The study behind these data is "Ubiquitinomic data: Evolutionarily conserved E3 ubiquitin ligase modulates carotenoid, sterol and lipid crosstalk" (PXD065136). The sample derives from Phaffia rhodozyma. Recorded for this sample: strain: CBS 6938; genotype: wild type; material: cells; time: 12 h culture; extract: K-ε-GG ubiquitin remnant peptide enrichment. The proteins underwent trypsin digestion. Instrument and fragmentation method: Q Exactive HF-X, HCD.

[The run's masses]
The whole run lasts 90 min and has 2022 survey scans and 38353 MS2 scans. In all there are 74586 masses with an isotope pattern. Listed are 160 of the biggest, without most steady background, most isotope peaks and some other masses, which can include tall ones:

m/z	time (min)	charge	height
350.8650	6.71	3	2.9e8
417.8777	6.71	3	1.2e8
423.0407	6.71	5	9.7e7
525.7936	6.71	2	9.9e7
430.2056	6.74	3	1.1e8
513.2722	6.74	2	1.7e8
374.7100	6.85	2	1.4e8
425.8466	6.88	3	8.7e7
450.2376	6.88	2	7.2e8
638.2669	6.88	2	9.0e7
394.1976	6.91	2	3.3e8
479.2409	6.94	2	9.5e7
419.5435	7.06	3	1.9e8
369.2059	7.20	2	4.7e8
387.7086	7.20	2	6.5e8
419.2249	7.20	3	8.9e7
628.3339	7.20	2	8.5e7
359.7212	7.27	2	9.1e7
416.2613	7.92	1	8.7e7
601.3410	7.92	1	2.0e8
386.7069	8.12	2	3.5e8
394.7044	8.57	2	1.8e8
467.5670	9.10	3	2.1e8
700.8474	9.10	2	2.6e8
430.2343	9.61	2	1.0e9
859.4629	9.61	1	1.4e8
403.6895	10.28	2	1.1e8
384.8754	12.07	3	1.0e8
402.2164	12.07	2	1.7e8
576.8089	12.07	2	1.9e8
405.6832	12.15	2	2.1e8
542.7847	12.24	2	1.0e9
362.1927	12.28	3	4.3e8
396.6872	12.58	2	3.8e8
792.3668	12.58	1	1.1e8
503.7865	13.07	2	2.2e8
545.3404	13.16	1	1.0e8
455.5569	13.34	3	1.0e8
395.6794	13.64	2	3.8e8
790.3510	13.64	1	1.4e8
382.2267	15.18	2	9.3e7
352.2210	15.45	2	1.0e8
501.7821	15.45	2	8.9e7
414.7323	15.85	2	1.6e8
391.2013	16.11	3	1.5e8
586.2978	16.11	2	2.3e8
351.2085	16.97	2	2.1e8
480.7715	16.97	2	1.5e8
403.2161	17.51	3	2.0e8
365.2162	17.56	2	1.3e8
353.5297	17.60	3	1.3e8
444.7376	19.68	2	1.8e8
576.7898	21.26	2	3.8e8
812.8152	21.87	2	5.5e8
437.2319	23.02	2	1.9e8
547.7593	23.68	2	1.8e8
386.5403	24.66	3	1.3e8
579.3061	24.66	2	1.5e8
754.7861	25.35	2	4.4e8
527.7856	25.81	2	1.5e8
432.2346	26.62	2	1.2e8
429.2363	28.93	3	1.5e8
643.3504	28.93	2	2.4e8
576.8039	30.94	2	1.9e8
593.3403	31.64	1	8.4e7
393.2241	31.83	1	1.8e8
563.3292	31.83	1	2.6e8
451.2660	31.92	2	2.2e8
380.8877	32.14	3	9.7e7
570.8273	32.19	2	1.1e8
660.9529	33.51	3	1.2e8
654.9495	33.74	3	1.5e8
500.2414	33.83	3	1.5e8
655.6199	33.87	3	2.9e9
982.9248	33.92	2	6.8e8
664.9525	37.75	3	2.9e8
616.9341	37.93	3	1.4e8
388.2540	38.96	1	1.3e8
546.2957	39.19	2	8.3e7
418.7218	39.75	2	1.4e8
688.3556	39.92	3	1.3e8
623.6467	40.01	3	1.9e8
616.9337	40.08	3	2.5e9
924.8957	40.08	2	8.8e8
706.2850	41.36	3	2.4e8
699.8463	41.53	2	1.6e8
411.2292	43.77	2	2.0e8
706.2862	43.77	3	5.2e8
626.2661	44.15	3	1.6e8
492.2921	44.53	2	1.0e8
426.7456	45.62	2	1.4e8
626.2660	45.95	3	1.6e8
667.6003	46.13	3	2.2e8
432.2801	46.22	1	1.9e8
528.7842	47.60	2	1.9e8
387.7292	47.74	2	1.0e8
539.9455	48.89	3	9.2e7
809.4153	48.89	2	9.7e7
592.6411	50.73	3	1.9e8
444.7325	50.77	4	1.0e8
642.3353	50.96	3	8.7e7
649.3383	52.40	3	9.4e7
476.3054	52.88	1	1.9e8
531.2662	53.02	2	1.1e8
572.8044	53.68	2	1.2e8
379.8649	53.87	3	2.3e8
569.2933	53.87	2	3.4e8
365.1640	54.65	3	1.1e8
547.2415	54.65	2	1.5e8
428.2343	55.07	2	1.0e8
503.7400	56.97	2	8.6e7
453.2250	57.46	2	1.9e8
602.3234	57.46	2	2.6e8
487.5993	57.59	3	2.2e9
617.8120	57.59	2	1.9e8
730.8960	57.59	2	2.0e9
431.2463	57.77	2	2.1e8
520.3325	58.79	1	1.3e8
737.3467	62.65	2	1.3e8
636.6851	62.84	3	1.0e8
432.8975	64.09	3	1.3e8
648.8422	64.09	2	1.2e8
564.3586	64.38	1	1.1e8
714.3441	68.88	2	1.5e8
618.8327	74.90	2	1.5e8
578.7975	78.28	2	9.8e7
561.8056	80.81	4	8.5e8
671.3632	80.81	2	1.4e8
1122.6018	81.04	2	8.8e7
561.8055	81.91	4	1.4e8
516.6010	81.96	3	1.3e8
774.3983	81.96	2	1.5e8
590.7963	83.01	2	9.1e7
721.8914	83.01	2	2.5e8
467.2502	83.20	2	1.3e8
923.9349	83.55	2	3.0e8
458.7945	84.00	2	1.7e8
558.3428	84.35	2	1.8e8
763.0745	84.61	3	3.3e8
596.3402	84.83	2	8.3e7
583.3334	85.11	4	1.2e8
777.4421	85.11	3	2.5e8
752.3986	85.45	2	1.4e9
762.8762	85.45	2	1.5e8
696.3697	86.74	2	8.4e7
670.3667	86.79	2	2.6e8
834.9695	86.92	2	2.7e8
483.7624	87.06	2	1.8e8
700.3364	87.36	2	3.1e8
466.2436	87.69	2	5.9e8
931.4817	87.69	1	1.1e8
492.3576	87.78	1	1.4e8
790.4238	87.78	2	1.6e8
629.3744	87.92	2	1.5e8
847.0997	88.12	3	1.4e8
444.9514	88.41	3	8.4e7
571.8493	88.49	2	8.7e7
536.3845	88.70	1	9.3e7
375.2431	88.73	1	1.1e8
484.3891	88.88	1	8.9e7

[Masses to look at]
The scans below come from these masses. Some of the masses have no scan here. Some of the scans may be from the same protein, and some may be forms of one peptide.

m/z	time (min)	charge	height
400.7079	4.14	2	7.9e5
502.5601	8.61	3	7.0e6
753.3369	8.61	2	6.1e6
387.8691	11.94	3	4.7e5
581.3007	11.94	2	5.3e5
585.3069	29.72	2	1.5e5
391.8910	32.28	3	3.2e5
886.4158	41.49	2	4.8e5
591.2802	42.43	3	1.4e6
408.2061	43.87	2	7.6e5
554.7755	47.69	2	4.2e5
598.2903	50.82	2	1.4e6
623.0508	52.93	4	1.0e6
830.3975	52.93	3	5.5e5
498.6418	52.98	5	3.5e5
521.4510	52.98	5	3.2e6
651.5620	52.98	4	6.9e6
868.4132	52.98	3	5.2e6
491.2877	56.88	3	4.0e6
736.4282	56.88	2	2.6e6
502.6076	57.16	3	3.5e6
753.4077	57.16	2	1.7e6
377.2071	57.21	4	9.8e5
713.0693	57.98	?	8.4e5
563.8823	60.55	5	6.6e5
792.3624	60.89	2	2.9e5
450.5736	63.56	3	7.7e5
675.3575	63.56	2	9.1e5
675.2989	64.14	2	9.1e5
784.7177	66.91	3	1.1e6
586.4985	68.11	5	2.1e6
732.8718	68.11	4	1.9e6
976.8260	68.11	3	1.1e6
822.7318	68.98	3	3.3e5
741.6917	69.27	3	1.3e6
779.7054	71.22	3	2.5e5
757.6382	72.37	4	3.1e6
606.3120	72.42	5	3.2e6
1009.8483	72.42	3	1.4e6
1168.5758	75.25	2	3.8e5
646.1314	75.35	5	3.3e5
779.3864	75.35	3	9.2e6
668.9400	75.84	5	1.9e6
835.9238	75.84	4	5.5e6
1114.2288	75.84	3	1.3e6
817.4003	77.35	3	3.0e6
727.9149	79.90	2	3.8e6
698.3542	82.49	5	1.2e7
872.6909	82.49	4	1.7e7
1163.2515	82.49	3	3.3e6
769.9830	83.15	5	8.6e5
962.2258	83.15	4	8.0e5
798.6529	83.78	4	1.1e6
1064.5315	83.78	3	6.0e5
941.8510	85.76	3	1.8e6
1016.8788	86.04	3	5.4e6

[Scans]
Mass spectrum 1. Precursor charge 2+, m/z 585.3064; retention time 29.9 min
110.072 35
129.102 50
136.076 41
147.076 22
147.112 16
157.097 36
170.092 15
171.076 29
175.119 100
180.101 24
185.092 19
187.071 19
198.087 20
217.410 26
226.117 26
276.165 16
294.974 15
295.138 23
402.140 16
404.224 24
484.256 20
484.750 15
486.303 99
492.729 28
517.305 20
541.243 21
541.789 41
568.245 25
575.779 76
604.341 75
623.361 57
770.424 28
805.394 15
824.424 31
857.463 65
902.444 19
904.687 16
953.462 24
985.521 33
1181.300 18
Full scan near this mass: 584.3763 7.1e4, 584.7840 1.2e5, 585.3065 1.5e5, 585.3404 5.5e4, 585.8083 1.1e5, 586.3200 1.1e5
Top candidate: SPQSFHPITR - very high, 99%
Fragment matches: 110.072 imm. H, 157.097 a2, 175.119 y1, 185.092 b2, 226.117 internal-PQ, 276.165 y2, 295.138 b3-H2O, 484.256 y8-H2O^2+, 484.750 y8-NH3^2+, 486.303 y4, 541.789 y9^2+, 623.361 y5, 770.424 y6, 857.463 y7, 985.521 y8

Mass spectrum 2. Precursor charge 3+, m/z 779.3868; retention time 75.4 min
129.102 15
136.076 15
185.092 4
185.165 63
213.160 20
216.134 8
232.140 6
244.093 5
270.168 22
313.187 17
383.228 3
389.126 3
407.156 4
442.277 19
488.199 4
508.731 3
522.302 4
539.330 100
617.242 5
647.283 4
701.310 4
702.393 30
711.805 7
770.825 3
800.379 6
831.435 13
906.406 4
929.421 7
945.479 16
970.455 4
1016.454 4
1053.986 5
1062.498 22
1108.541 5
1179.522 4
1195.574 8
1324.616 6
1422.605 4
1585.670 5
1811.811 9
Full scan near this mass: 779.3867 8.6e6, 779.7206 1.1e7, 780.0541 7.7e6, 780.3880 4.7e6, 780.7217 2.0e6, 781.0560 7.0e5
Top candidate: LVPSKPMC(cam)VESYNEYPPLGR - very high, 99%
Fragment matches: 136.076 imm. Y, 185.092 internal-PS, 185.165 a2, 213.160 b2, 216.134 internal-SK, 232.140 y2, 244.093 internal-NE, 270.168 y5^2+, 313.187 internal-PSK, 407.156 internal-YNE, 442.277 y4, 488.199 internal-PMC(cam)V, 522.302 y5-NH3, 539.330 y5, 617.242 internal-PMC(cam)VE, 701.310 internal-PSKPMC(cam), 702.393 y6, 831.435 y7, 906.406 y15^2+, 945.479 y8, 970.455 y16^2+, 1053.986 y18-NH3^2+, 1062.498 y18^2+, 1108.541 y9, 1195.574 y10, 1324.616 y11, 1811.811 y15

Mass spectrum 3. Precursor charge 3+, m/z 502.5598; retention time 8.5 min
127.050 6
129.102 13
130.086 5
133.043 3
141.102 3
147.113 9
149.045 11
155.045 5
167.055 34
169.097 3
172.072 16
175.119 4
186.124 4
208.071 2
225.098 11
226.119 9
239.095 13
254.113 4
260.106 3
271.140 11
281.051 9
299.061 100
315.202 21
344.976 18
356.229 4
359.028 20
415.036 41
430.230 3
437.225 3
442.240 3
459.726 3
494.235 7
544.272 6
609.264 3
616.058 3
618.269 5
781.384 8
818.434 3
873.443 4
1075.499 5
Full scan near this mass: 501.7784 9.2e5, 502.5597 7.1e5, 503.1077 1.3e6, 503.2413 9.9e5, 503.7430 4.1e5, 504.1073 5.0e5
Top candidate: GNVC(cam)SDSK(gg)NDPAK - very high, 99%
Fragment matches: 129.102 y1-H2O, 130.086 y1-NH3, 133.043 imm. C(cam), 147.113 y1, 155.045 b2-NH3, 172.072 b2, 254.113 b3-NH3, 271.140 b3, 315.202 y3, 430.230 y4, 437.225 y7^2+, 544.272 y5, 609.264 y10-H2O^2+, 618.269 y10^2+, 873.443 y7, 1075.499 y9

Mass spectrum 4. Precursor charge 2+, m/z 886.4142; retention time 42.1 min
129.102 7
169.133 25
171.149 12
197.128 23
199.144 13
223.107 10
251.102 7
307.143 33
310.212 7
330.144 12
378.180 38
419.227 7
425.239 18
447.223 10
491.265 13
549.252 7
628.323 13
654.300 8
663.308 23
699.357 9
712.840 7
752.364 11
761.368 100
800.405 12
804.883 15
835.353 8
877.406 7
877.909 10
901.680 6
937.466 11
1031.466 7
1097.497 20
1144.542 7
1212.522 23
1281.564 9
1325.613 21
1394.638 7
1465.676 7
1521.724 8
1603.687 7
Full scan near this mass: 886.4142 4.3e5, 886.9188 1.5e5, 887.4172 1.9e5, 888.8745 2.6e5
Top candidate: YSPVLDC(cam)HTAHIAC(cam)K - very high, 99%
Fragment matches: 129.102 y1-H2O, 169.133 internal-PV-CO, 197.128 internal-PV, 223.107 a2, 251.102 b2, 307.143 y2, 310.212 internal-PVL, 330.144 b3-H2O, 378.180 y3, 419.227 a4, 425.239 internal-PVLD, 447.223 b4, 491.265 y4, 549.252 y9^2+, 628.323 y5, 654.300 y11-H2O^2+, 663.308 y11^2+, 699.357 y6, 712.840 y12^2+, 752.364 y13-H2O^2+, 761.368 y13^2+, 800.405 y7, 804.883 y14^2+, 877.406 parent-H2O^2+, 877.909 parent-NH3^2+, 937.466 y8, 1097.497 y9, 1212.522 y10, 1281.564 b11, 1325.613 y11, 1394.638 b12, 1465.676 b13, 1521.724 y13

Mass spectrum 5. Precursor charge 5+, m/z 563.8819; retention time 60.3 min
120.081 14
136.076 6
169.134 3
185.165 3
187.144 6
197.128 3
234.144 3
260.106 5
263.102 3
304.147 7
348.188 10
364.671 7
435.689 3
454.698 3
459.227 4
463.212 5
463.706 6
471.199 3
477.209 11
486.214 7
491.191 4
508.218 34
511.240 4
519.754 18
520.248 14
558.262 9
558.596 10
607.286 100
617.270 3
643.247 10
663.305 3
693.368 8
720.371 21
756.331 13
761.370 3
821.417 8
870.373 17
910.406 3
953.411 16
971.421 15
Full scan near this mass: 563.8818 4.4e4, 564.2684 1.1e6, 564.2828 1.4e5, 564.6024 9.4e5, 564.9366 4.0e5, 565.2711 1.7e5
Top candidate: VLNHPGQIGAGYSPVLDC(cam)HTAHIAC(cam)K - very low, 30%
Fragment matches: 136.076 imm. Y, 185.165 a2, 663.305 y11^2+, 761.370 y13^2+

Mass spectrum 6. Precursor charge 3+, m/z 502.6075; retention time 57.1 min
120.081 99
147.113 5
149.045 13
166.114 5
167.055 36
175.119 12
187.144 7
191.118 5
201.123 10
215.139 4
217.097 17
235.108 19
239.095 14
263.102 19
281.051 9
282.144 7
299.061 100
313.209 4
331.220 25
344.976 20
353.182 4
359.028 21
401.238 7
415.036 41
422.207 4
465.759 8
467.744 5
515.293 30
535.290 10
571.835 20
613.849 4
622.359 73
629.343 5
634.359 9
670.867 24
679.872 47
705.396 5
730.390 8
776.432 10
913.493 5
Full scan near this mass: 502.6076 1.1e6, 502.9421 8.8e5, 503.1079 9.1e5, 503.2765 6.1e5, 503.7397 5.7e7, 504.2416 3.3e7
Top candidate: FDTLVEK(gg)IDRR - very high, 99%
Fragment matches: 120.081 imm. F, 166.114 y2^2+, 175.119 y1, 187.144 internal-TL-CO, 215.139 internal-TL, 235.108 a2, 263.102 b2, 313.209 y2-H2O, 331.220 y2, 401.238 y5^2+, 465.759 y6^2+, 515.293 y7^2+, 571.835 y8^2+, 613.849 y9-NH3^2+, 622.359 y9^2+, 670.867 y10-H2O^2+, 679.872 y10^2+

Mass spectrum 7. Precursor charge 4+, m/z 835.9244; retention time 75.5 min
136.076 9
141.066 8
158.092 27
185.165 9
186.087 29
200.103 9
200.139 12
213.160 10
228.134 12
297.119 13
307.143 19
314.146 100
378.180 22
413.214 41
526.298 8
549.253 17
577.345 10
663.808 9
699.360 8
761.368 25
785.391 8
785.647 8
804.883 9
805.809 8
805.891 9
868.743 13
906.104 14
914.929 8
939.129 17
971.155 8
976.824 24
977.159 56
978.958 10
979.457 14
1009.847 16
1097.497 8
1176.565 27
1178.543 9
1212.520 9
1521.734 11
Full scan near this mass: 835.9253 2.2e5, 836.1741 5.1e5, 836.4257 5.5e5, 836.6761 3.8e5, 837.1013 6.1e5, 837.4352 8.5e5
Against scan 4, the neutral mass is about 1568.85 Da heavier. Shared peaks include scan 4's y3, y6, y9, y9^2+, y10, y13, y13^2+ and y14^2+.
Top candidate: NAQVIVLNHPGQIGAGYSPVLDC(cam)HTAHIAC(cam)K - very high, 99%
Fragment matches: 136.076 imm. Y, 158.092 a2, 185.165 internal-VI-CO, 186.087 b2, 200.103 internal-AQ, 200.139 internal-QV-CO, 213.160 internal-VI, 228.134 internal-QV, 297.119 b3-NH3, 307.143 y2, 314.146 b3, 378.180 y3, 413.214 b4, 526.298 b5, 549.253 y9^2+, 699.360 y6, 761.368 y13^2+, 804.883 y14^2+, 906.104 y25^3+, 914.929 y16^2+, 939.129 y26^3+, 976.824 y27^3+, 977.159 y27^3+ 13C, 978.958 y18^2+, 979.457 y18^2+ 13C, 1009.847 y28^3+, 1097.497 y9, 1176.565 y22^2+, 1212.520 y10, 1521.734 y13

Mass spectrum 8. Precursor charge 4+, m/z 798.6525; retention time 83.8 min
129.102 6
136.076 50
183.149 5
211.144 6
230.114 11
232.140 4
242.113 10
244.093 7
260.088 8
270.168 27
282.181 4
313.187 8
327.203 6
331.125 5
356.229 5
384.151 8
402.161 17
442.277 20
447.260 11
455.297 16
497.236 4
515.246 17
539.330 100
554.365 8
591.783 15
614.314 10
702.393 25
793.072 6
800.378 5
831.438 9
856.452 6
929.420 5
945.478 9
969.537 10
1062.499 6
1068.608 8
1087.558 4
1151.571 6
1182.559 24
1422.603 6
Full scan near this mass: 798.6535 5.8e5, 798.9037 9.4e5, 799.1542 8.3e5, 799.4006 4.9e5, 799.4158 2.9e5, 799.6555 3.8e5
Relative to scan 2, this peptide measures about 855.44 Da heavier. The peaks in common include scan 2's y2, y4, y5, y5^2+, y6, y7, y8 and y18^2+. Shifted by that mass: scan 2's b2 to 1068.608 (b10 here).
Top candidate: SGDAAIVK(gg)LVPSKPMC(cam)VESYNEYPPLGR - very high, 99%
Fragment matches: 136.076 imm. Y, 183.149 internal-PL-CO, 211.144 internal-PL, 232.140 y2, 244.093 internal-NE, 260.088 b3, 270.168 y5^2+, 313.187 internal-PSK, 331.125 b4, 356.229 internal-K(gg)L, 384.151 b5-H2O, 402.161 b5, 442.277 y4, 455.297 internal-IVK(gg), 497.236 b6-H2O, 515.246 b6, 539.330 y5, 554.365 internal-VK(gg)LV, 614.314 b7, 702.393 y6, 831.438 y7, 856.452 b8, 945.478 y8, 969.537 b9, 1062.499 y18^2+, 1068.608 b10

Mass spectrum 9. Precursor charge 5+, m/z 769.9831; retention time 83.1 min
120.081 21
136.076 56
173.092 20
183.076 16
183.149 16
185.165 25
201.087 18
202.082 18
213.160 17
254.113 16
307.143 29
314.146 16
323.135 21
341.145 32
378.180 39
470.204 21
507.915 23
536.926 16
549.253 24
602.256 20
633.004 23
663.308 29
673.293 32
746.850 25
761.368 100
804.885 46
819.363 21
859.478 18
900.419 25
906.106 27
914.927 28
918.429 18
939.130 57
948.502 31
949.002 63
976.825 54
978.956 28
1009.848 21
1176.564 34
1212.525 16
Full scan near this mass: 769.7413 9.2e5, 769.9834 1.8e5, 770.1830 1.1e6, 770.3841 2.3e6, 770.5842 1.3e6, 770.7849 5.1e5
Compared with scan 7, this peptide measures about 505.21 Da heavier. Recurring here: scan 7's y14^2+, y16^2+, y18^2+, y22^2+, y25^3+, y26^3+, y27^3+ and y28^3+. Moved by the same mass: scan 7's b3 to 819.363 (b8 here), b4 to 918.429 (b9 here).
Top candidate: EAASFNAQVIVLNHPGQIGAGYSPVLDC(cam)HTAHIAC(cam)K - high, 90%
Fragment matches: 120.081 imm. F, 136.076 imm. Y, 173.092 a2, 183.076 b2-H2O, 185.165 internal-VI-CO, 201.087 b2, 213.160 internal-VI, 254.113 b3-H2O, 307.143 y2, 314.146 internal-NAQ, 341.145 b4-H2O, 378.180 y3, 507.915 y13^3+, 536.926 y14^3+, 549.253 y9^2+, 602.256 b6-H2O, 663.308 y11^2+, 673.293 b7-H2O, 761.368 y13^2+, 804.885 y14^2+, 819.363 b8, 900.419 b9-H2O, 906.106 y25^3+, 914.927 y16^2+, 918.429 b9, 939.130 y26^3+, 976.825 y27^3+, 978.956 y18^2+, 1009.848 y28^3+, 1176.564 y22^2+, 1212.525 y10

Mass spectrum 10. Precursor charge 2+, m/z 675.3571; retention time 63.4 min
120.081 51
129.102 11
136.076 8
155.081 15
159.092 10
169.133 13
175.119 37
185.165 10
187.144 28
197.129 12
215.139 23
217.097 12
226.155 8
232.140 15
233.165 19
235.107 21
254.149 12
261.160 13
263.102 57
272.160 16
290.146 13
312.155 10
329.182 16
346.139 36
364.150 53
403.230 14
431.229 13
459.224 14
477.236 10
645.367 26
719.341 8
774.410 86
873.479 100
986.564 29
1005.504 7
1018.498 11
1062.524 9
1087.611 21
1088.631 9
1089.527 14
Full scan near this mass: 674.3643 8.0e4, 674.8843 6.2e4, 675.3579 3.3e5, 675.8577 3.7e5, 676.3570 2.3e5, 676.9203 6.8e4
Top candidate: FDTLVEK(gg)IDR - very high, 99%
Fragment matches: 120.081 imm. F, 175.119 y1, 187.144 internal-TL-CO, 197.129 internal-TL-H2O, 215.139 internal-TL, 235.107 a2, 263.102 b2, 290.146 y2, 346.139 b3-H2O, 364.150 b3, 403.230 y3, 459.224 b4-H2O, 477.236 b4, 645.367 y4, 774.410 y5, 873.479 y6, 986.564 y7, 1087.611 y8

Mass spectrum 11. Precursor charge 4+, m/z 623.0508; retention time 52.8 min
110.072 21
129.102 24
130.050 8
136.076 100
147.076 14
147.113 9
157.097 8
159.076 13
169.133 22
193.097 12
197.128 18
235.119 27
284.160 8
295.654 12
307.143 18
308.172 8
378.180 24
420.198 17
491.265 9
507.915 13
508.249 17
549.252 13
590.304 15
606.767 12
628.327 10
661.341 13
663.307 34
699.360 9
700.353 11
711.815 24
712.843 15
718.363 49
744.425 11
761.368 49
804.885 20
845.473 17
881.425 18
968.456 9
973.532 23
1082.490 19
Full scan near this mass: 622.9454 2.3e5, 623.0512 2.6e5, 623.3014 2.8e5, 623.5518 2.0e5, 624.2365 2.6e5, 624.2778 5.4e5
Against scan 4, this peptide measures about 717.36 Da heavier. Shared peaks include scan 4's y4, y5, y6, y9^2+, y11^2+, y12^2+, y13^2+ and y14^2+. Shifted by that mass: that scan's b2 to 968.456 (b10 here).
Top candidate: HPGQIGAGYSPVLDC(cam)HTAHIAC(cam)K - very high, 99%
Fragment matches: 110.072 imm. H, 129.102 y1-H2O, 136.076 imm. Y, 147.113 y1, 169.133 internal-PV-CO, 197.128 internal-PV, 235.119 b2, 284.160 internal-SPV, 295.654 b6^2+, 307.143 y2, 378.180 y3, 420.198 b4, 491.265 y4, 507.915 y13^3+, 508.249 y13^3+ 13C, 549.252 y9^2+, 590.304 b6, 606.767 y10^2+, 628.327 y5, 661.341 b7, 663.307 y11^2+, 699.360 y6, 700.353 b8-H2O, 712.843 y12^2+, 718.363 b8, 761.368 y13^2+, 804.885 y14^2+, 881.425 b9, 968.456 b10

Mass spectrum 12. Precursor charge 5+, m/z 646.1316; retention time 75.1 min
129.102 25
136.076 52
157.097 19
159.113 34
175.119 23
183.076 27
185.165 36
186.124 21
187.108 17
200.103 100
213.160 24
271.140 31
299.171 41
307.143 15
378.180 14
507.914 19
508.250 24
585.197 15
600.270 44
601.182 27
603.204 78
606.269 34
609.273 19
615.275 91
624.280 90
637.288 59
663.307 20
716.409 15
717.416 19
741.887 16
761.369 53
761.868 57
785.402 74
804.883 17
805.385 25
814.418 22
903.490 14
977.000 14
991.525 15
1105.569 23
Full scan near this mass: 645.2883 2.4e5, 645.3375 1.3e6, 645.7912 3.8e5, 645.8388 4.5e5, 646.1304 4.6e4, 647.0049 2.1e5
Relative to scan 7, the neutral mass is about 114.05 Da lighter. Shared peaks include that scan's y2, y3, y13^2+ and y14^2+. Shifted by that mass: scan 7's b3 to 200.103 (b2 here), b4 to 299.171 (b3 here).
Top candidate: AQVIVLNHPGQIGAGYSPVLDC(cam)HTAHIAC(cam)K - low, 60%
Fragment matches: 129.102 y1-H2O, 136.076 imm. Y, 183.076 b2-NH3, 200.103 b2, 299.171 b3, 307.143 y2, 378.180 y3, 507.914 y13^3+, 508.250 y13^3+ 13C, 663.307 y11^2+, 761.369 y13^2+, 761.868 y13^2+ 13C, 804.883 y14^2+, 805.385 y14^2+ 13C

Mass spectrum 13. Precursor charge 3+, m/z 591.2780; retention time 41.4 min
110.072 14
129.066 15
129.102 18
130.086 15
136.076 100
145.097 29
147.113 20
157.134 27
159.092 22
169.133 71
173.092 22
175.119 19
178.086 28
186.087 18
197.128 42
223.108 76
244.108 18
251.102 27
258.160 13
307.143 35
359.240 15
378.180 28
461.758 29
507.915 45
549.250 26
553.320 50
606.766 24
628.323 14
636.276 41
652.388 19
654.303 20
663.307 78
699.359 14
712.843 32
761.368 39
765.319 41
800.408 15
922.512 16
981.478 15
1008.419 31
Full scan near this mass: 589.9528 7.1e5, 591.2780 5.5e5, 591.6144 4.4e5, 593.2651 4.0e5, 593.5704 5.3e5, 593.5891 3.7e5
Same neutral mass as scan 4, at another charge. Shared peaks include scan 4's y3, y5, y6, y7, y9^2+, y11^2+, y12^2+ and y13^2+.
Top candidate: YSPVLDC(cam)HTAHIAC(cam)K - very high, 99%
Fragment matches: 110.072 imm. H, 129.102 y1-H2O, 130.086 y1-NH3, 136.076 imm. Y, 145.097 internal-TA-CO, 147.113 y1, 169.133 internal-PV-CO, 173.092 internal-TA, 197.128 internal-PV, 223.108 a2, 251.102 b2, 307.143 y2, 378.180 y3, 507.915 y13^3+, 549.250 y9^2+, 606.766 y10^2+, 628.323 y5, 654.303 y11-H2O^2+, 663.307 y11^2+, 699.359 y6, 712.843 y12^2+, 761.368 y13^2+, 800.408 y7

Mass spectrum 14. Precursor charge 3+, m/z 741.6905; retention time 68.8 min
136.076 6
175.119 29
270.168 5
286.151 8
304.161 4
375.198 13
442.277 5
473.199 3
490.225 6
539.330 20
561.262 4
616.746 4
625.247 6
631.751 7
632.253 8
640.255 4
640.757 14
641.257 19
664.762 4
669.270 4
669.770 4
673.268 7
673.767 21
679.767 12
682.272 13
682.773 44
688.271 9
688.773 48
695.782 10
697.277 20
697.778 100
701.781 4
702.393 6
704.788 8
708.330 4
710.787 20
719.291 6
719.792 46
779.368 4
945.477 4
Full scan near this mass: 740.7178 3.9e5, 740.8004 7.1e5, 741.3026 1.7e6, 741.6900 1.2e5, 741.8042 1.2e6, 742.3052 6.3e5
Compared with scan 2, this peptide measures about 113.09 Da lighter. Recurring here: scan 2's y4, y5, y5^2+, y6 and y8.
Top candidate: VPSKPMC(cam)VESYNEYPPLGR - high, 90%
Fragment matches: 136.076 imm. Y, 175.119 y1, 270.168 y5^2+, 442.277 y4, 539.330 y5, 702.393 y6, 945.477 y8

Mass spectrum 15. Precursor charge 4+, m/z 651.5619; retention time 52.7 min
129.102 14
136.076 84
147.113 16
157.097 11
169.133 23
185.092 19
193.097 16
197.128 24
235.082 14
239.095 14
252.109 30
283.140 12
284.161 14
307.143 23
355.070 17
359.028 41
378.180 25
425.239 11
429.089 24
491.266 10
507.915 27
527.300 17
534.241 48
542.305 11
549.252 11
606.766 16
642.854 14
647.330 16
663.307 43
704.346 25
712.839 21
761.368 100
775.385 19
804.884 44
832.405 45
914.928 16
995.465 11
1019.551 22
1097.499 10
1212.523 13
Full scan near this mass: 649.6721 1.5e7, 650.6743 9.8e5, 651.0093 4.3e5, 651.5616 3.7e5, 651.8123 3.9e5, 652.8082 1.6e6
Relative to scan 11, the neutral mass is about 114.04 Da heavier. Shared peaks include that scan's y4, y9^2+, y10^2+, y11^2+, y12^2+, y13^2+, y13^3+ and y14^2+. Shifted by that mass: scan 11's b4 to 534.241 (b5 here), b6 to 704.346 (b7 here), b7 to 775.385 (b8 here), b8 to 832.405 (b9 here), b9 to 995.465 (b10 here).
Top candidate: NHPGQIGAGYSPVLDC(cam)HTAHIAC(cam)K - very high, 99%
Fragment matches: 129.102 y1-H2O, 136.076 imm. Y, 147.113 y1, 157.097 internal-SP-CO, 169.133 internal-PV-CO, 185.092 internal-SP, 197.128 internal-PV, 235.082 b2-NH3, 252.109 b2, 283.140 internal-PGQ, 284.161 internal-SPV, 307.143 y2, 378.180 y3, 425.239 internal-PVLD, 491.266 y4, 507.915 y13^3+, 534.241 b5, 549.252 y9^2+, 606.766 y10^2+, 647.330 b6, 663.307 y11^2+, 704.346 b7, 712.839 y12^2+, 761.368 y13^2+, 775.385 b8, 804.884 y14^2+, 832.405 b9, 914.928 y16^2+, 995.465 b10, 1097.499 y9, 1212.523 y10

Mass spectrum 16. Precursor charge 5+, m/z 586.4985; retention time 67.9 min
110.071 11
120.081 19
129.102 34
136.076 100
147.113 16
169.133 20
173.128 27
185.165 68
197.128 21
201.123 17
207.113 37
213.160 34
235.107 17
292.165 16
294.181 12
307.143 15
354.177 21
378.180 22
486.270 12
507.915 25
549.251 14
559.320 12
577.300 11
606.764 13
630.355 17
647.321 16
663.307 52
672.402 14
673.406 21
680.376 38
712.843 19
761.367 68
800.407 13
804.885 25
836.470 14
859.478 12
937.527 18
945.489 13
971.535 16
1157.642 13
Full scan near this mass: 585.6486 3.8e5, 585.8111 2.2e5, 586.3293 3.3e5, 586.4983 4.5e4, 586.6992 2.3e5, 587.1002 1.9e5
Compared with scan 15, the neutral mass is about 325.24 Da heavier. The peaks in common include scan 15's y3, y9^2+, y10^2+, y11^2+, y12^2+, y13^2+, y13^3+ and y14^2+. Shifted by that mass: that scan's b5 to 859.478 (b8 here), b9 to 1157.642 (b12 here).
Top candidate: IVLNHPGQIGAGYSPVLDC(cam)HTAHIAC(cam)K - very high, 99%
Fragment matches: 110.071 imm. H, 129.102 y1-H2O, 136.076 imm. Y, 147.113 y1, 169.133 internal-PV-CO, 185.165 a2, 197.128 internal-PV, 213.160 b2, 307.143 y2, 378.180 y3, 507.915 y13^3+, 549.251 y9^2+, 606.764 y10^2+, 663.307 y11^2+, 712.843 y12^2+, 761.367 y13^2+, 800.407 y7, 804.885 y14^2+, 859.478 b8, 1157.642 b12

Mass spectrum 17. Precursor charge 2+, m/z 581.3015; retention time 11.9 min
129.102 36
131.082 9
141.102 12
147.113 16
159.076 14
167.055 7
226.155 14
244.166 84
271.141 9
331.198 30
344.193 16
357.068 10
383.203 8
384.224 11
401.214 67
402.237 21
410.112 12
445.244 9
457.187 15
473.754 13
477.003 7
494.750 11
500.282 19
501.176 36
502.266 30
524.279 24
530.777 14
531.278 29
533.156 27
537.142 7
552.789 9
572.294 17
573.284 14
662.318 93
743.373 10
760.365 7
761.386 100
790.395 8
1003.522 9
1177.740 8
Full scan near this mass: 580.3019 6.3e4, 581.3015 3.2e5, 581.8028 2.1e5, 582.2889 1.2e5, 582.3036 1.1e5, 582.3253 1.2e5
Top candidate: TGK(gg)VMEASPK - very high, 99%
Fragment matches: 129.102 y1-H2O, 131.082 a2, 147.113 y1, 159.076 b2, 226.155 y2-H2O, 244.166 y2, 331.198 y3, 383.203 b3-H2O, 384.224 y4-H2O, 401.214 b3, 402.237 y4, 500.282 b4, 502.266 y8^2+, 530.777 y9^2+, 531.278 y5, 572.294 parent-H2O^2+, 662.318 y6, 743.373 y7-H2O, 760.365 b6, 761.386 y7, 1003.522 y8

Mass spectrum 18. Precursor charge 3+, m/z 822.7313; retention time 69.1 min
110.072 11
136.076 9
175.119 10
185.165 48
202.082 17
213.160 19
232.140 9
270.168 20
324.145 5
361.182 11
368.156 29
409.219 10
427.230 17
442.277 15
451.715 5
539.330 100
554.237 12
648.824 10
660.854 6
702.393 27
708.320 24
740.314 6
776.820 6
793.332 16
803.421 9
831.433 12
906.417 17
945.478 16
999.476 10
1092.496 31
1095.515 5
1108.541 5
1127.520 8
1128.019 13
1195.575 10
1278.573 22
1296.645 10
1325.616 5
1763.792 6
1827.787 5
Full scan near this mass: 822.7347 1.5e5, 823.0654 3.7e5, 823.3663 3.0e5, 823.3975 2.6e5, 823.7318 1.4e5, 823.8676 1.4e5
Against scan 2, this peptide measures about 130.03 Da heavier. The peaks in common include scan 2's y4, y5, y5^2+, y6, y7, y8, y9 and y10. Moved by the same mass, divided by the ion's charge: scan 2's y18^2+ to 1127.520.
Top candidate: LVPSK(gg)PM(ox)C(cam)VESYNEYPPLGR - very high, 98%
Fragment matches: 136.076 imm. Y, 175.119 y1, 185.165 a2, 213.160 b2, 232.140 y2, 270.168 y5^2+, 409.219 internal-PSK(gg)-H2O, 427.230 internal-PSK(gg), 442.277 y4, 539.330 y5, 702.393 y6, 831.433 y7, 945.478 y8, 1095.515 y18-CH4SO^2+, 1108.541 y9, 1127.520 y18^2+, 1128.019 y18^2+ 13C, 1195.575 y10, 1827.787 y15

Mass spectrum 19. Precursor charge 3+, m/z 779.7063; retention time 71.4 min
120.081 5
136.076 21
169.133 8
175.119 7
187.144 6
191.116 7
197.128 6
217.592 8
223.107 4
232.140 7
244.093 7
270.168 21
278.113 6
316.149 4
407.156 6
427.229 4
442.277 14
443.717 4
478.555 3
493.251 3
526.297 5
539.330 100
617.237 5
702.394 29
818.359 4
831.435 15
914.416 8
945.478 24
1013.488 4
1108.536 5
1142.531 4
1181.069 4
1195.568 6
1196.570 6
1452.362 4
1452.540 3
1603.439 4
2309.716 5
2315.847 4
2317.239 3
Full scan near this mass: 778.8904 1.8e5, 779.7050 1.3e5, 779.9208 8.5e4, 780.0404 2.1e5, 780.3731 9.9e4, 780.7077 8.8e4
Relative to scan 14, the neutral mass is about 114.05 Da heavier. The peaks in common include scan 14's y1, y4, y5, y5^2+, y6 and y8.
Top candidate: VPSK(gg)PMC(cam)VESYNEYPPLGR - very high, 99%
Fragment matches: 136.076 imm. Y, 169.133 a2, 175.119 y1, 197.128 b2, 232.140 y2, 244.093 internal-NE, 270.168 y5^2+, 278.113 internal-YN, 316.149 internal-VES, 407.156 internal-YNE, 427.229 internal-PSK(gg), 442.277 y4, 526.297 b4, 539.330 y5, 617.237 internal-PMC(cam)VE, 702.394 y6, 818.359 b13^2+, 831.435 y7, 914.416 b7, 945.478 y8, 1013.488 b8, 1108.536 y9, 1142.531 b9, 1195.568 y10, 1196.570 y10 13C

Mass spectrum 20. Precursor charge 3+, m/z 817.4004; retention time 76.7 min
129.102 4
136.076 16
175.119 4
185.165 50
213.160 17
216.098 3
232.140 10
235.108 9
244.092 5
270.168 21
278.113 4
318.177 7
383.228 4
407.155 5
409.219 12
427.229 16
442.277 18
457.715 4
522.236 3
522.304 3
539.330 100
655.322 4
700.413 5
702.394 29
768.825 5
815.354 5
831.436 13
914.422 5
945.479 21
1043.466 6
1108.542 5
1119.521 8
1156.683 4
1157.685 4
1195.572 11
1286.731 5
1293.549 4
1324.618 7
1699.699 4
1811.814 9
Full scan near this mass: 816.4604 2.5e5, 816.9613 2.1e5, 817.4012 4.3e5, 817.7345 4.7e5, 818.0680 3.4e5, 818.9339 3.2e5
Compared with scan 18, this peptide measures about 15.99 Da lighter. Shared peaks include that scan's y4, y5, y5^2+, y6, y7, y8, y9 and y10. Moved by the same mass, divided by the ion's charge: scan 18's y15 to 1811.814, y18^2+ to 1119.521.
Top candidate: LVPSK(gg)PMC(cam)VESYNEYPPLGR - very high, 99%
Fragment matches: 136.076 imm. Y, 175.119 y1, 185.165 a2, 213.160 b2, 216.098 internal-NE-CO, 232.140 y2, 244.092 internal-NE, 270.168 y5^2+, 278.113 internal-YN, 407.155 internal-YNE, 409.219 internal-PSK(gg)-H2O, 427.229 internal-PSK(gg), 442.277 y4, 522.304 y5-NH3, 539.330 y5, 655.322 internal-PSK(gg)PM, 702.394 y6, 815.354 internal-PSK(gg)PMC(cam), 831.436 y7, 945.479 y8, 1108.542 y9, 1119.521 y18^2+, 1195.572 y10, 1324.618 y11, 1811.814 y15

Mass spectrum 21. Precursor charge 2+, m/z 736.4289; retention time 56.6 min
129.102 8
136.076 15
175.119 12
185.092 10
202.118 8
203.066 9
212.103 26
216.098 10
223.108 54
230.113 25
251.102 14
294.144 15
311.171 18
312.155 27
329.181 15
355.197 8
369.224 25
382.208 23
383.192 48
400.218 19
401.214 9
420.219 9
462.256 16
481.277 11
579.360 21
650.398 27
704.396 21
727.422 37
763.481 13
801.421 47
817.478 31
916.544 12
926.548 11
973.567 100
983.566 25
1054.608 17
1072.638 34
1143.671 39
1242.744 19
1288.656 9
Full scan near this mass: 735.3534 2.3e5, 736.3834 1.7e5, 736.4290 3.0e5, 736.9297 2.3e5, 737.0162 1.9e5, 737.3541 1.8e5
Top candidate: QTVAVGVIK(gg)SVEK - very high, 99%
Fragment matches: 129.102 y1-H2O, 202.118 a2, 212.103 b2-H2O, 230.113 b2, 311.171 b3-H2O, 312.155 b3-NH3, 329.181 b3, 382.208 b4-H2O, 383.192 b4-NH3, 400.218 b4, 462.256 y4, 481.277 b5-H2O, 704.396 y5, 727.422 parent-H2O^2+, 817.478 y6, 916.544 y7, 973.567 y8, 1072.638 y9, 1143.671 y10, 1242.744 y11

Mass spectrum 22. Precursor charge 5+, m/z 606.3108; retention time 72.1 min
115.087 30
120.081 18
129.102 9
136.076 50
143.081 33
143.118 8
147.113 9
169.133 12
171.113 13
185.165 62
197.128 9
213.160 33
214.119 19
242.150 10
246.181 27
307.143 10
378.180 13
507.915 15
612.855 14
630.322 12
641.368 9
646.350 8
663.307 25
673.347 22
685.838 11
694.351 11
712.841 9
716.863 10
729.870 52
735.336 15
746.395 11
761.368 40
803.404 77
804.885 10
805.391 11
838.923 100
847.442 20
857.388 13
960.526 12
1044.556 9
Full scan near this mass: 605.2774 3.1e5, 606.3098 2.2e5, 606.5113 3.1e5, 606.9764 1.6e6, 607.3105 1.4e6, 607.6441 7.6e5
Relative to scan 16, the neutral mass is about 99.06 Da heavier. The peaks in common include scan 16's y1, y2, y3, y11^2+, y12^2+, y13^2+, y13^3+ and y14^2+.
Top candidate: VIVLNHPGQIGAGYSPVLDC(cam)HTAHIAC(cam)K - high, 90%
Fragment matches: 129.102 y1-H2O, 136.076 imm. Y, 147.113 y1, 185.165 a2, 213.160 b2, 242.150 internal-IGA, 307.143 y2, 378.180 y3, 507.915 y13^3+, 663.307 y11^2+, 712.841 y12^2+, 761.368 y13^2+, 804.885 y14^2+, 805.391 y14^2+ 13C

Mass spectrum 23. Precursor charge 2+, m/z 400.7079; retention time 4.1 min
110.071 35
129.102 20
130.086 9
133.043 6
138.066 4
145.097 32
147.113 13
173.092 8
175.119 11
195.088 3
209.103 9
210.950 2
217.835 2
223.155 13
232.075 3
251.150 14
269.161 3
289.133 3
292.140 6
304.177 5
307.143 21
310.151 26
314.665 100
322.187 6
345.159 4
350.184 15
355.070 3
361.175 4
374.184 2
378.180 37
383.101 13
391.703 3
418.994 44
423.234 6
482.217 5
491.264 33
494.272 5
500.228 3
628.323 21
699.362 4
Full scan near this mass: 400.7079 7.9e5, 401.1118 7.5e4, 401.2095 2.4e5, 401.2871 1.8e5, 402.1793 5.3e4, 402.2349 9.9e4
Compared with scan 13, this peptide measures about 971.41 Da lighter. Shared peaks include that scan's y1, y2, y3, y5 and y6.
Top candidate: TAHIAC(cam)K - very high, 99%
Fragment matches: 110.071 imm. H, 129.102 y1-H2O, 130.086 y1-NH3, 133.043 imm. C(cam), 145.097 a2, 147.113 y1, 173.092 b2, 209.103 internal-AH, 223.155 internal-HI-CO, 232.075 internal-AC(cam), 251.150 internal-HI, 289.133 y2-H2O, 292.140 b3-H2O, 307.143 y2, 310.151 b3, 314.665 y5^2+, 322.187 internal-AHI, 345.159 internal-IAC(cam), 350.184 y6^2+, 378.180 y3, 391.703 parent-H2O^2+, 423.234 b4, 482.217 internal-HIAC(cam), 491.264 y4, 494.272 b5, 628.323 y5, 699.362 y6

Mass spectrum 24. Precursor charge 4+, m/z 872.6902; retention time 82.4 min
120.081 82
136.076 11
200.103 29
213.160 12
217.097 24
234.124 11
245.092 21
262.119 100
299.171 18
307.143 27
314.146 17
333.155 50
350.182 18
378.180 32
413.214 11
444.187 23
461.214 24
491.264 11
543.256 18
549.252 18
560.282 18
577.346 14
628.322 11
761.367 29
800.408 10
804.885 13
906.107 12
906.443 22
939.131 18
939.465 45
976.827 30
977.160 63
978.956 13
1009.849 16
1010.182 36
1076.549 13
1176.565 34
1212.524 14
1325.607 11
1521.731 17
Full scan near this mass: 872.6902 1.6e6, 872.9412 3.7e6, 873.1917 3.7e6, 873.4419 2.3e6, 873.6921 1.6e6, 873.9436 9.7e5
Relative to scan 7, the neutral mass is about 147.06 Da heavier. The peaks in common include that scan's y13^2+, y14^2+, y18^2+, y22^2+, y25^3+, y26^3+, y27^3+ and y28^3+. Shifted by that mass: that scan's b2 to 333.155 (b3 here), b3 to 461.214 (b4 here), b4 to 560.282 (b5 here).
Top candidate: FNAQVIVLNHPGQIGAGYSPVLDC(cam)HTAHIAC(cam)K - very high, 99%
Fragment matches: 120.081 imm. F, 136.076 imm. Y, 200.103 internal-AQ, 213.160 internal-VI, 234.124 a2, 245.092 b2-NH3, 262.119 b2, 299.171 internal-AQV, 307.143 y2, 314.146 internal-NAQ, 333.155 b3, 350.182 y6^2+, 378.180 y3, 413.214 internal-NAQV, 444.187 b4-NH3, 461.214 b4, 491.264 y4, 543.256 b5-NH3, 549.252 y9^2+, 560.282 b5, 628.322 y5, 761.367 y13^2+, 800.408 y7, 804.885 y14^2+, 906.107 y25^3+, 906.443 y25^3+ 13C, 939.131 y26^3+, 939.465 y26^3+ 13C, 976.827 y27^3+, 977.160 y27^3+ 13C, 978.956 y18^2+, 1009.849 y28^3+, 1010.182 y28^3+ 13C, 1176.565 y22^2+, 1212.524 y10, 1325.607 y11, 1521.731 y13

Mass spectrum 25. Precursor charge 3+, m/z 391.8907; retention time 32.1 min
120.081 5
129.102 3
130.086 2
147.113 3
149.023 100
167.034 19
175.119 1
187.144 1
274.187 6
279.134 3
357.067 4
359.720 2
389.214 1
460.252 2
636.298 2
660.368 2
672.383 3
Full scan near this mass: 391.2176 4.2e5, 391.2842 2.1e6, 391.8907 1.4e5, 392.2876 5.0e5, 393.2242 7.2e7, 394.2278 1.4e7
Top candidate: LTGK(gg)SIADVR - high, 90%
Fragment matches: 175.119 y1, 187.144 a2, 274.187 y2, 389.214 y3, 460.252 y4, 660.368 y6

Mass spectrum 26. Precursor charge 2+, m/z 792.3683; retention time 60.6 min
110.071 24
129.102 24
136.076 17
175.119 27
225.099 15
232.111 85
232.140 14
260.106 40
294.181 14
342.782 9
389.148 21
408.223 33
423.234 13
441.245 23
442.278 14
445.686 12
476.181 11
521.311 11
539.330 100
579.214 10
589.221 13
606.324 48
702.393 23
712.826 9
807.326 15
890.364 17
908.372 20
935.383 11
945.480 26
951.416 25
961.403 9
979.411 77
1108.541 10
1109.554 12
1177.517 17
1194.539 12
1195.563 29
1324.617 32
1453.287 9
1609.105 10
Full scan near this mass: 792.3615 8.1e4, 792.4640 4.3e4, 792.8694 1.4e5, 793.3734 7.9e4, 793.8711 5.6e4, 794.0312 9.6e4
Compared with scan 14, the neutral mass is about 639.33 Da lighter. Shared peaks include scan 14's y1, y4, y5, y6 and y8.
Top candidate: C(cam)VESYNEYPPLGR - high, 90%
Fragment matches: 136.076 imm. Y, 175.119 y1, 232.111 a2, 232.140 y2, 260.106 b2, 389.148 b3, 442.278 y4, 476.181 b4, 539.330 y5, 702.393 y6, 945.480 y8, 1108.541 y9, 1324.617 y11

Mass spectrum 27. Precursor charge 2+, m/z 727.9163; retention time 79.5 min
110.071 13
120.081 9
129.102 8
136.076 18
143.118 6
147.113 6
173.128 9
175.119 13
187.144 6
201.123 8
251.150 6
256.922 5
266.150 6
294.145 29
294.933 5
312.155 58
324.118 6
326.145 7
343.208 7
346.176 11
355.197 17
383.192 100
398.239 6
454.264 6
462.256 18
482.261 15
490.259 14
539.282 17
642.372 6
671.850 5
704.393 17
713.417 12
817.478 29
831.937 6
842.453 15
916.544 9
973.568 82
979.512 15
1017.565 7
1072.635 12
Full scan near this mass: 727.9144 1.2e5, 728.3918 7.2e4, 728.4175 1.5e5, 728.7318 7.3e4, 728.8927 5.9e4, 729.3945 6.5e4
Against scan 21, the neutral mass is about 17.03 Da lighter. Recurring here: that scan's y4, y5, y6, y7, y8 and y9. Shifted by that mass: scan 21's b3 to 312.155, b4 to 383.192.
Top candidate: (pyro)-QTVAVGVIK(gg)SVEK - very high, 99%
Fragment matches: 129.102 y1-H2O, 147.113 y1, 173.128 internal-TV-CO, 201.123 internal-TV, 294.145 b3-H2O, 312.155 b3, 355.197 a4, 383.192 b4, 454.264 a5, 462.256 y4, 482.261 b5, 539.282 b6, 704.393 y5, 817.478 y6, 916.544 y7, 973.568 y8, 1072.635 y9

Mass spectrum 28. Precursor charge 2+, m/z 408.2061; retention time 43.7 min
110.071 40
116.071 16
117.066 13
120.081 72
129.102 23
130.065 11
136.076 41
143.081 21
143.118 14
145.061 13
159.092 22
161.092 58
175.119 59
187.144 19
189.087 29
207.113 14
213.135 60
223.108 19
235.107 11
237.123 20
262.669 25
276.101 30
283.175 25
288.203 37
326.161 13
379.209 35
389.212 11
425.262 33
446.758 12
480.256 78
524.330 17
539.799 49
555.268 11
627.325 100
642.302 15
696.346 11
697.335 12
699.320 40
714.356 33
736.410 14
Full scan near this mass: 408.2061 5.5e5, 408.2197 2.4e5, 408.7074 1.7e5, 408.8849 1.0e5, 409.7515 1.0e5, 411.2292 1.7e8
Top candidate: TSFTGFR - very high, 99%
Fragment matches: 120.081 imm. F, 161.092 a2, 175.119 y1, 189.087 b2, 207.113 internal-SF-CO, 235.107 internal-SF, 379.209 y3, 480.256 y4, 627.325 y5, 696.346 y6-H2O, 697.335 y6-NH3, 714.356 y6

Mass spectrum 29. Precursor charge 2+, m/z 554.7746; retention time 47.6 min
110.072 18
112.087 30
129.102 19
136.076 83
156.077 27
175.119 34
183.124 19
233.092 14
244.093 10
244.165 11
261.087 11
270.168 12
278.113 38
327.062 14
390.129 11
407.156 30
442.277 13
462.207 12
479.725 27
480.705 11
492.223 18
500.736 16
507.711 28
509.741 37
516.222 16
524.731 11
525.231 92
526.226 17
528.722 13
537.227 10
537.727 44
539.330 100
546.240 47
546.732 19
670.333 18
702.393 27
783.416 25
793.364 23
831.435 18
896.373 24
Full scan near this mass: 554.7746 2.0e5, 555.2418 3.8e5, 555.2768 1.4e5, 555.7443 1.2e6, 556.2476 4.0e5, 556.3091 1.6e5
Compared with scan 26, the neutral mass is about 475.19 Da lighter. Recurring here: that scan's y1, y4, y5 and y6.
Top candidate: YNEYPPLGR - very high, 99%
Fragment matches: 112.087 imm. R-NH3, 136.076 imm. Y, 175.119 y1, 261.087 b2-NH3, 270.168 y5^2+, 278.113 b2, 390.129 b3-NH3, 407.156 b3, 442.277 y4, 539.330 y5, 702.393 y6, 831.435 y7

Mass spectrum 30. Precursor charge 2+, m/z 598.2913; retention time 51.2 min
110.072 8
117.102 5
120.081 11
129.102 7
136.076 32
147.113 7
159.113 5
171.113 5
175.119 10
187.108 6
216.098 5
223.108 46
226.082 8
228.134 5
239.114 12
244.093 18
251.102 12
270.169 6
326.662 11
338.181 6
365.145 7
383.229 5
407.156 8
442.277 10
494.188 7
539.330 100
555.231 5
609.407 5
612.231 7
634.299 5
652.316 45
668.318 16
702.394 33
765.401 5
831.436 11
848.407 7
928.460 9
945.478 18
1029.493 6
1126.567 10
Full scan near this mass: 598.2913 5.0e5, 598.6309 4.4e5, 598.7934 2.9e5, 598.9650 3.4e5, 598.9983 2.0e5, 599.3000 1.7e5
Compared with scan 29, the neutral mass is about 87.03 Da heavier. Shared peaks include that scan's y1, y4, y5, y5^2+, y6 and y7. Shifted by that mass: that scan's b2 to 365.145 (b3 here), b3 to 494.188 (b4 here).
Top candidate: SYNEYPPLGR - very high, 99%
Fragment matches: 136.076 imm. Y, 171.113 internal-LG, 175.119 y1, 216.098 internal-NE-CO, 223.108 a2, 226.082 internal-NE-H2O, 244.093 internal-NE, 251.102 b2, 270.169 y5^2+, 365.145 b3, 407.156 internal-YNE, 442.277 y4, 494.188 b4, 539.330 y5, 702.394 y6, 831.436 y7, 928.460 y8-NH3, 945.478 y8

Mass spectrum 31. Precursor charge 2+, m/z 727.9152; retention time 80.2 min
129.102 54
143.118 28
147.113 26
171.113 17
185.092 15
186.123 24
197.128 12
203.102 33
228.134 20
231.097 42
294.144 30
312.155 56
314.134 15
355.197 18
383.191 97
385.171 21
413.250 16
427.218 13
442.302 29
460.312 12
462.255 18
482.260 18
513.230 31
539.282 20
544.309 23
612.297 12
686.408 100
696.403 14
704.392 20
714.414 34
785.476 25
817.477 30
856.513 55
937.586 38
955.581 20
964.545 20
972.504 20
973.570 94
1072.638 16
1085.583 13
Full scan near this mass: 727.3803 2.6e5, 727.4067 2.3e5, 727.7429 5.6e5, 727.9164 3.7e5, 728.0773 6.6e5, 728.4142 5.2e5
Same precursor as scan 27. Shared peaks include that scan's b5, b6, y1, y4, y5, y6, y8 and y9.
Top candidate: (pyro)-QTVAVGVIK(gg)SVEK - very high, 99%
Fragment matches: 129.102 y1-H2O, 147.113 y1, 185.092 a2, 228.134 internal-AVG, 294.144 b3-H2O, 312.155 b3, 355.197 a4, 383.191 b4, 462.255 y4, 482.260 b5, 539.282 b6, 704.392 y5, 817.477 y6, 973.570 y8, 1072.638 y9

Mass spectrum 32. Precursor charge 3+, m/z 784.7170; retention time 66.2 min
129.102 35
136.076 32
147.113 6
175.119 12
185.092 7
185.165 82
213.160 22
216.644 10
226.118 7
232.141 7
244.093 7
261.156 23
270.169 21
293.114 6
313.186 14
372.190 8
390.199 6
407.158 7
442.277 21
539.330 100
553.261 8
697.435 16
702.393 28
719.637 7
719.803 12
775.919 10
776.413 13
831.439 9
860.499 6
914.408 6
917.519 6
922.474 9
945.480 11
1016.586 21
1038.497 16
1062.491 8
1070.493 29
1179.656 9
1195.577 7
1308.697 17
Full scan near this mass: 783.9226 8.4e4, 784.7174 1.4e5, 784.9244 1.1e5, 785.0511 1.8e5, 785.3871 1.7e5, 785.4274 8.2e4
Relative to scan 2, the neutral mass is about 15.99 Da heavier. Shared peaks include that scan's y2, y4, y5, y5^2+, y6, y7, y8 and y10. Moved by the same mass, divided by the ion's charge: that scan's y15^2+ to 914.408, y18^2+ to 1070.493.
Top candidate: LVPSKPM(ox)C(cam)VESYNEYPPLGR - very high, 99%
Fragment matches: 136.076 imm. Y, 175.119 y1, 185.092 internal-PS, 185.165 a2, 213.160 b2, 232.141 y2, 244.093 internal-NE, 270.169 y5^2+, 293.114 internal-EY, 313.186 internal-PSK, 407.158 internal-YNE, 442.277 y4, 539.330 y5, 702.393 y6, 831.439 y7, 914.408 y15^2+, 945.480 y8, 1038.497 y18-CH4SO^2+, 1070.493 y18^2+, 1195.577 y10
Probable second peptide in the scan: RGGTLLVYGVYENK/2 at m/z 784.93, with 147.113 y1, 261.156 y2, 390.199 y3, 553.261 y4, 697.435 b7, 860.499 b8, 917.519 b9, 1016.586 b10, 1179.656 b11, 1308.697 b12

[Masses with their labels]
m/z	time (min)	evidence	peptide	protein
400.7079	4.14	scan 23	TAHIAC(cam)K	Translation elongation factor 1a (A0A0F7SHI4)
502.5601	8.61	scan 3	GNVC(cam)SDSK(gg)NDPAK	Translation elongation factor 1a (A0A0F7SHI4)
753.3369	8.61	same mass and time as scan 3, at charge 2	GNVC(cam)SDSK(gg)NDPAK	Translation elongation factor 1a (A0A0F7SHI4)
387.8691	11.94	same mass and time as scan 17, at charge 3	TGK(gg)VMEASPK	Translation elongation factor 1a (A0A0F7SHI4)
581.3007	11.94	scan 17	TGK(gg)VMEASPK	Translation elongation factor 1a (A0A0F7SHI4)
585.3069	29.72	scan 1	SPQSFHPITR	trimethyllysine dioxygenase (A0A0F7SSM8)
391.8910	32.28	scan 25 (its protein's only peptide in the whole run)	LTGK(gg)SIADVR	Uncharacterized conserved protein, contains BSD domain (A0A0F7SFT3) (rests on one peptide)
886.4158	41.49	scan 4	YSPVLDC(cam)HTAHIAC(cam)K	Translation elongation factor 1a (A0A0F7SHI4)
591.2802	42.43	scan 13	YSPVLDC(cam)HTAHIAC(cam)K	Translation elongation factor 1a (A0A0F7SHI4)
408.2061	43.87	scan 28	TSFTGFR	trimethyllysine dioxygenase (A0A0F7SSM8)
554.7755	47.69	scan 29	YNEYPPLGR	Translation elongation factor 1a (A0A0F7SHI4)
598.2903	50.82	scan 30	SYNEYPPLGR	Translation elongation factor 1a (A0A0F7SHI4)
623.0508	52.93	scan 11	HPGQIGAGYSPVLDC(cam)HTAHIAC(cam)K	Translation elongation factor 1a (A0A0F7SHI4)
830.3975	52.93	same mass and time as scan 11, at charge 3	HPGQIGAGYSPVLDC(cam)HTAHIAC(cam)K	Translation elongation factor 1a (A0A0F7SHI4)
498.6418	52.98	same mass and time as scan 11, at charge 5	HPGQIGAGYSPVLDC(cam)HTAHIAC(cam)K	Translation elongation factor 1a (A0A0F7SHI4)
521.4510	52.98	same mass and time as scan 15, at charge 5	NHPGQIGAGYSPVLDC(cam)HTAHIAC(cam)K	Translation elongation factor 1a (A0A0F7SHI4)
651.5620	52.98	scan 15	NHPGQIGAGYSPVLDC(cam)HTAHIAC(cam)K	Translation elongation factor 1a (A0A0F7SHI4)
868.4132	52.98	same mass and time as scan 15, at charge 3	NHPGQIGAGYSPVLDC(cam)HTAHIAC(cam)K	Translation elongation factor 1a (A0A0F7SHI4)
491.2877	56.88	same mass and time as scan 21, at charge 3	QTVAVGVIK(gg)SVEK	Translation elongation factor 1a (A0A0F7SHI4)
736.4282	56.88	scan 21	QTVAVGVIK(gg)SVEK	Translation elongation factor 1a (A0A0F7SHI4)
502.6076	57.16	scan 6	FDTLVEK(gg)IDRR	Translation elongation factor 1a (A0A0F7SHI4)
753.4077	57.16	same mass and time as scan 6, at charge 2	FDTLVEK(gg)IDRR	Translation elongation factor 1a (A0A0F7SHI4)
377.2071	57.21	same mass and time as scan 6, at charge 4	FDTLVEK(gg)IDRR	Translation elongation factor 1a (A0A0F7SHI4)
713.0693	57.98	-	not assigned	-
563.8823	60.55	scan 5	VLNHPGQIGAGYSPVLDC(cam)HTAHIAC(cam)K (only a guess)	Translation elongation factor 1a (A0A0F7SHI4), if the peptide is right
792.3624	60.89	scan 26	C(cam)VESYNEYPPLGR	Translation elongation factor 1a (A0A0F7SHI4)
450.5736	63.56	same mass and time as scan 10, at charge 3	FDTLVEK(gg)IDR	Translation elongation factor 1a (A0A0F7SHI4)
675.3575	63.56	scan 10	FDTLVEK(gg)IDR	Translation elongation factor 1a (A0A0F7SHI4)
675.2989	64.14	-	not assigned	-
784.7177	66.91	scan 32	LVPSKPM(ox)C(cam)VESYNEYPPLGR	Translation elongation factor 1a (A0A0F7SHI4)
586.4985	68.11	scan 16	IVLNHPGQIGAGYSPVLDC(cam)HTAHIAC(cam)K	Translation elongation factor 1a (A0A0F7SHI4)
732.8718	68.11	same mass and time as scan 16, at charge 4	IVLNHPGQIGAGYSPVLDC(cam)HTAHIAC(cam)K	Translation elongation factor 1a (A0A0F7SHI4)
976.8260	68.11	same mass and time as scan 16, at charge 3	IVLNHPGQIGAGYSPVLDC(cam)HTAHIAC(cam)K	Translation elongation factor 1a (A0A0F7SHI4)
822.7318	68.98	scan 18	LVPSK(gg)PM(ox)C(cam)VESYNEYPPLGR	Translation elongation factor 1a (A0A0F7SHI4)
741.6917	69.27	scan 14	VPSKPMC(cam)VESYNEYPPLGR	Translation elongation factor 1a (A0A0F7SHI4)
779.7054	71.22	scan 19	VPSK(gg)PMC(cam)VESYNEYPPLGR	Translation elongation factor 1a (A0A0F7SHI4)
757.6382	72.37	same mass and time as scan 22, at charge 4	VIVLNHPGQIGAGYSPVLDC(cam)HTAHIAC(cam)K	Translation elongation factor 1a (A0A0F7SHI4)
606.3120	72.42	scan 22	VIVLNHPGQIGAGYSPVLDC(cam)HTAHIAC(cam)K	Translation elongation factor 1a (A0A0F7SHI4)
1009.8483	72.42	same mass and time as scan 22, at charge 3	VIVLNHPGQIGAGYSPVLDC(cam)HTAHIAC(cam)K	Translation elongation factor 1a (A0A0F7SHI4)
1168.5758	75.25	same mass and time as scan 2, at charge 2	LVPSKPMC(cam)VESYNEYPPLGR	Translation elongation factor 1a (A0A0F7SHI4)
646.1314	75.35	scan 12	AQVIVLNHPGQIGAGYSPVLDC(cam)HTAHIAC(cam)K (uncertain)	Translation elongation factor 1a (A0A0F7SHI4), if the peptide is right
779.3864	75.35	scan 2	LVPSKPMC(cam)VESYNEYPPLGR	Translation elongation factor 1a (A0A0F7SHI4)
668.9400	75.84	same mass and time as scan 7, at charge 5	NAQVIVLNHPGQIGAGYSPVLDC(cam)HTAHIAC(cam)K	Translation elongation factor 1a (A0A0F7SHI4)
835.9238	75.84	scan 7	NAQVIVLNHPGQIGAGYSPVLDC(cam)HTAHIAC(cam)K	Translation elongation factor 1a (A0A0F7SHI4)
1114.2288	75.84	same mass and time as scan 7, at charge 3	NAQVIVLNHPGQIGAGYSPVLDC(cam)HTAHIAC(cam)K	Translation elongation factor 1a (A0A0F7SHI4)
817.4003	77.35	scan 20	LVPSK(gg)PMC(cam)VESYNEYPPLGR	Translation elongation factor 1a (A0A0F7SHI4)
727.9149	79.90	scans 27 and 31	(pyro)-QTVAVGVIK(gg)SVEK	Translation elongation factor 1a (A0A0F7SHI4)
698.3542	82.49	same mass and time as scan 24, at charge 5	FNAQVIVLNHPGQIGAGYSPVLDC(cam)HTAHIAC(cam)K	Translation elongation factor 1a (A0A0F7SHI4)
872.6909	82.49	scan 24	FNAQVIVLNHPGQIGAGYSPVLDC(cam)HTAHIAC(cam)K	Translation elongation factor 1a (A0A0F7SHI4)
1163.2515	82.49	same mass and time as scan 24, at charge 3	FNAQVIVLNHPGQIGAGYSPVLDC(cam)HTAHIAC(cam)K	Translation elongation factor 1a (A0A0F7SHI4)
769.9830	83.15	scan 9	EAASFNAQVIVLNHPGQIGAGYSPVLDC(cam)HTAHIAC(cam)K	Translation elongation factor 1a (A0A0F7SHI4)
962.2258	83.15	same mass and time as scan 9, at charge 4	EAASFNAQVIVLNHPGQIGAGYSPVLDC(cam)HTAHIAC(cam)K	Translation elongation factor 1a (A0A0F7SHI4)
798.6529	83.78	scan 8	SGDAAIVK(gg)LVPSKPMC(cam)VESYNEYPPLGR	Translation elongation factor 1a (A0A0F7SHI4)
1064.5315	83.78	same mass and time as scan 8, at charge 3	SGDAAIVK(gg)LVPSKPMC(cam)VESYNEYPPLGR	Translation elongation factor 1a (A0A0F7SHI4)
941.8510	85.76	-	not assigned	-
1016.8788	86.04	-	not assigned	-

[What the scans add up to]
- Scans 1 and 28: 2 peptides of trimethyllysine dioxygenase (A0A0F7SSM8, Phaffia rhodozyma). These scans cover residues 85-94 and 414-420 of its 465 residues.
- Scans 2, 3, 4, 6, 7, 8, 9, 10, 11, 13, 14, 15, 16, 17, 18, 19, 20, 21, 22, 23, 24, 26, 27, 29, 30, 31 and 32: 20 peptides of Translation elongation factor 1a (A0A0F7SHI4, Phaffia rhodozyma). These scans cover residues 378-447, 451-478 and 486-498 of its 517 residues. Scans 5 and 12 may belong here too.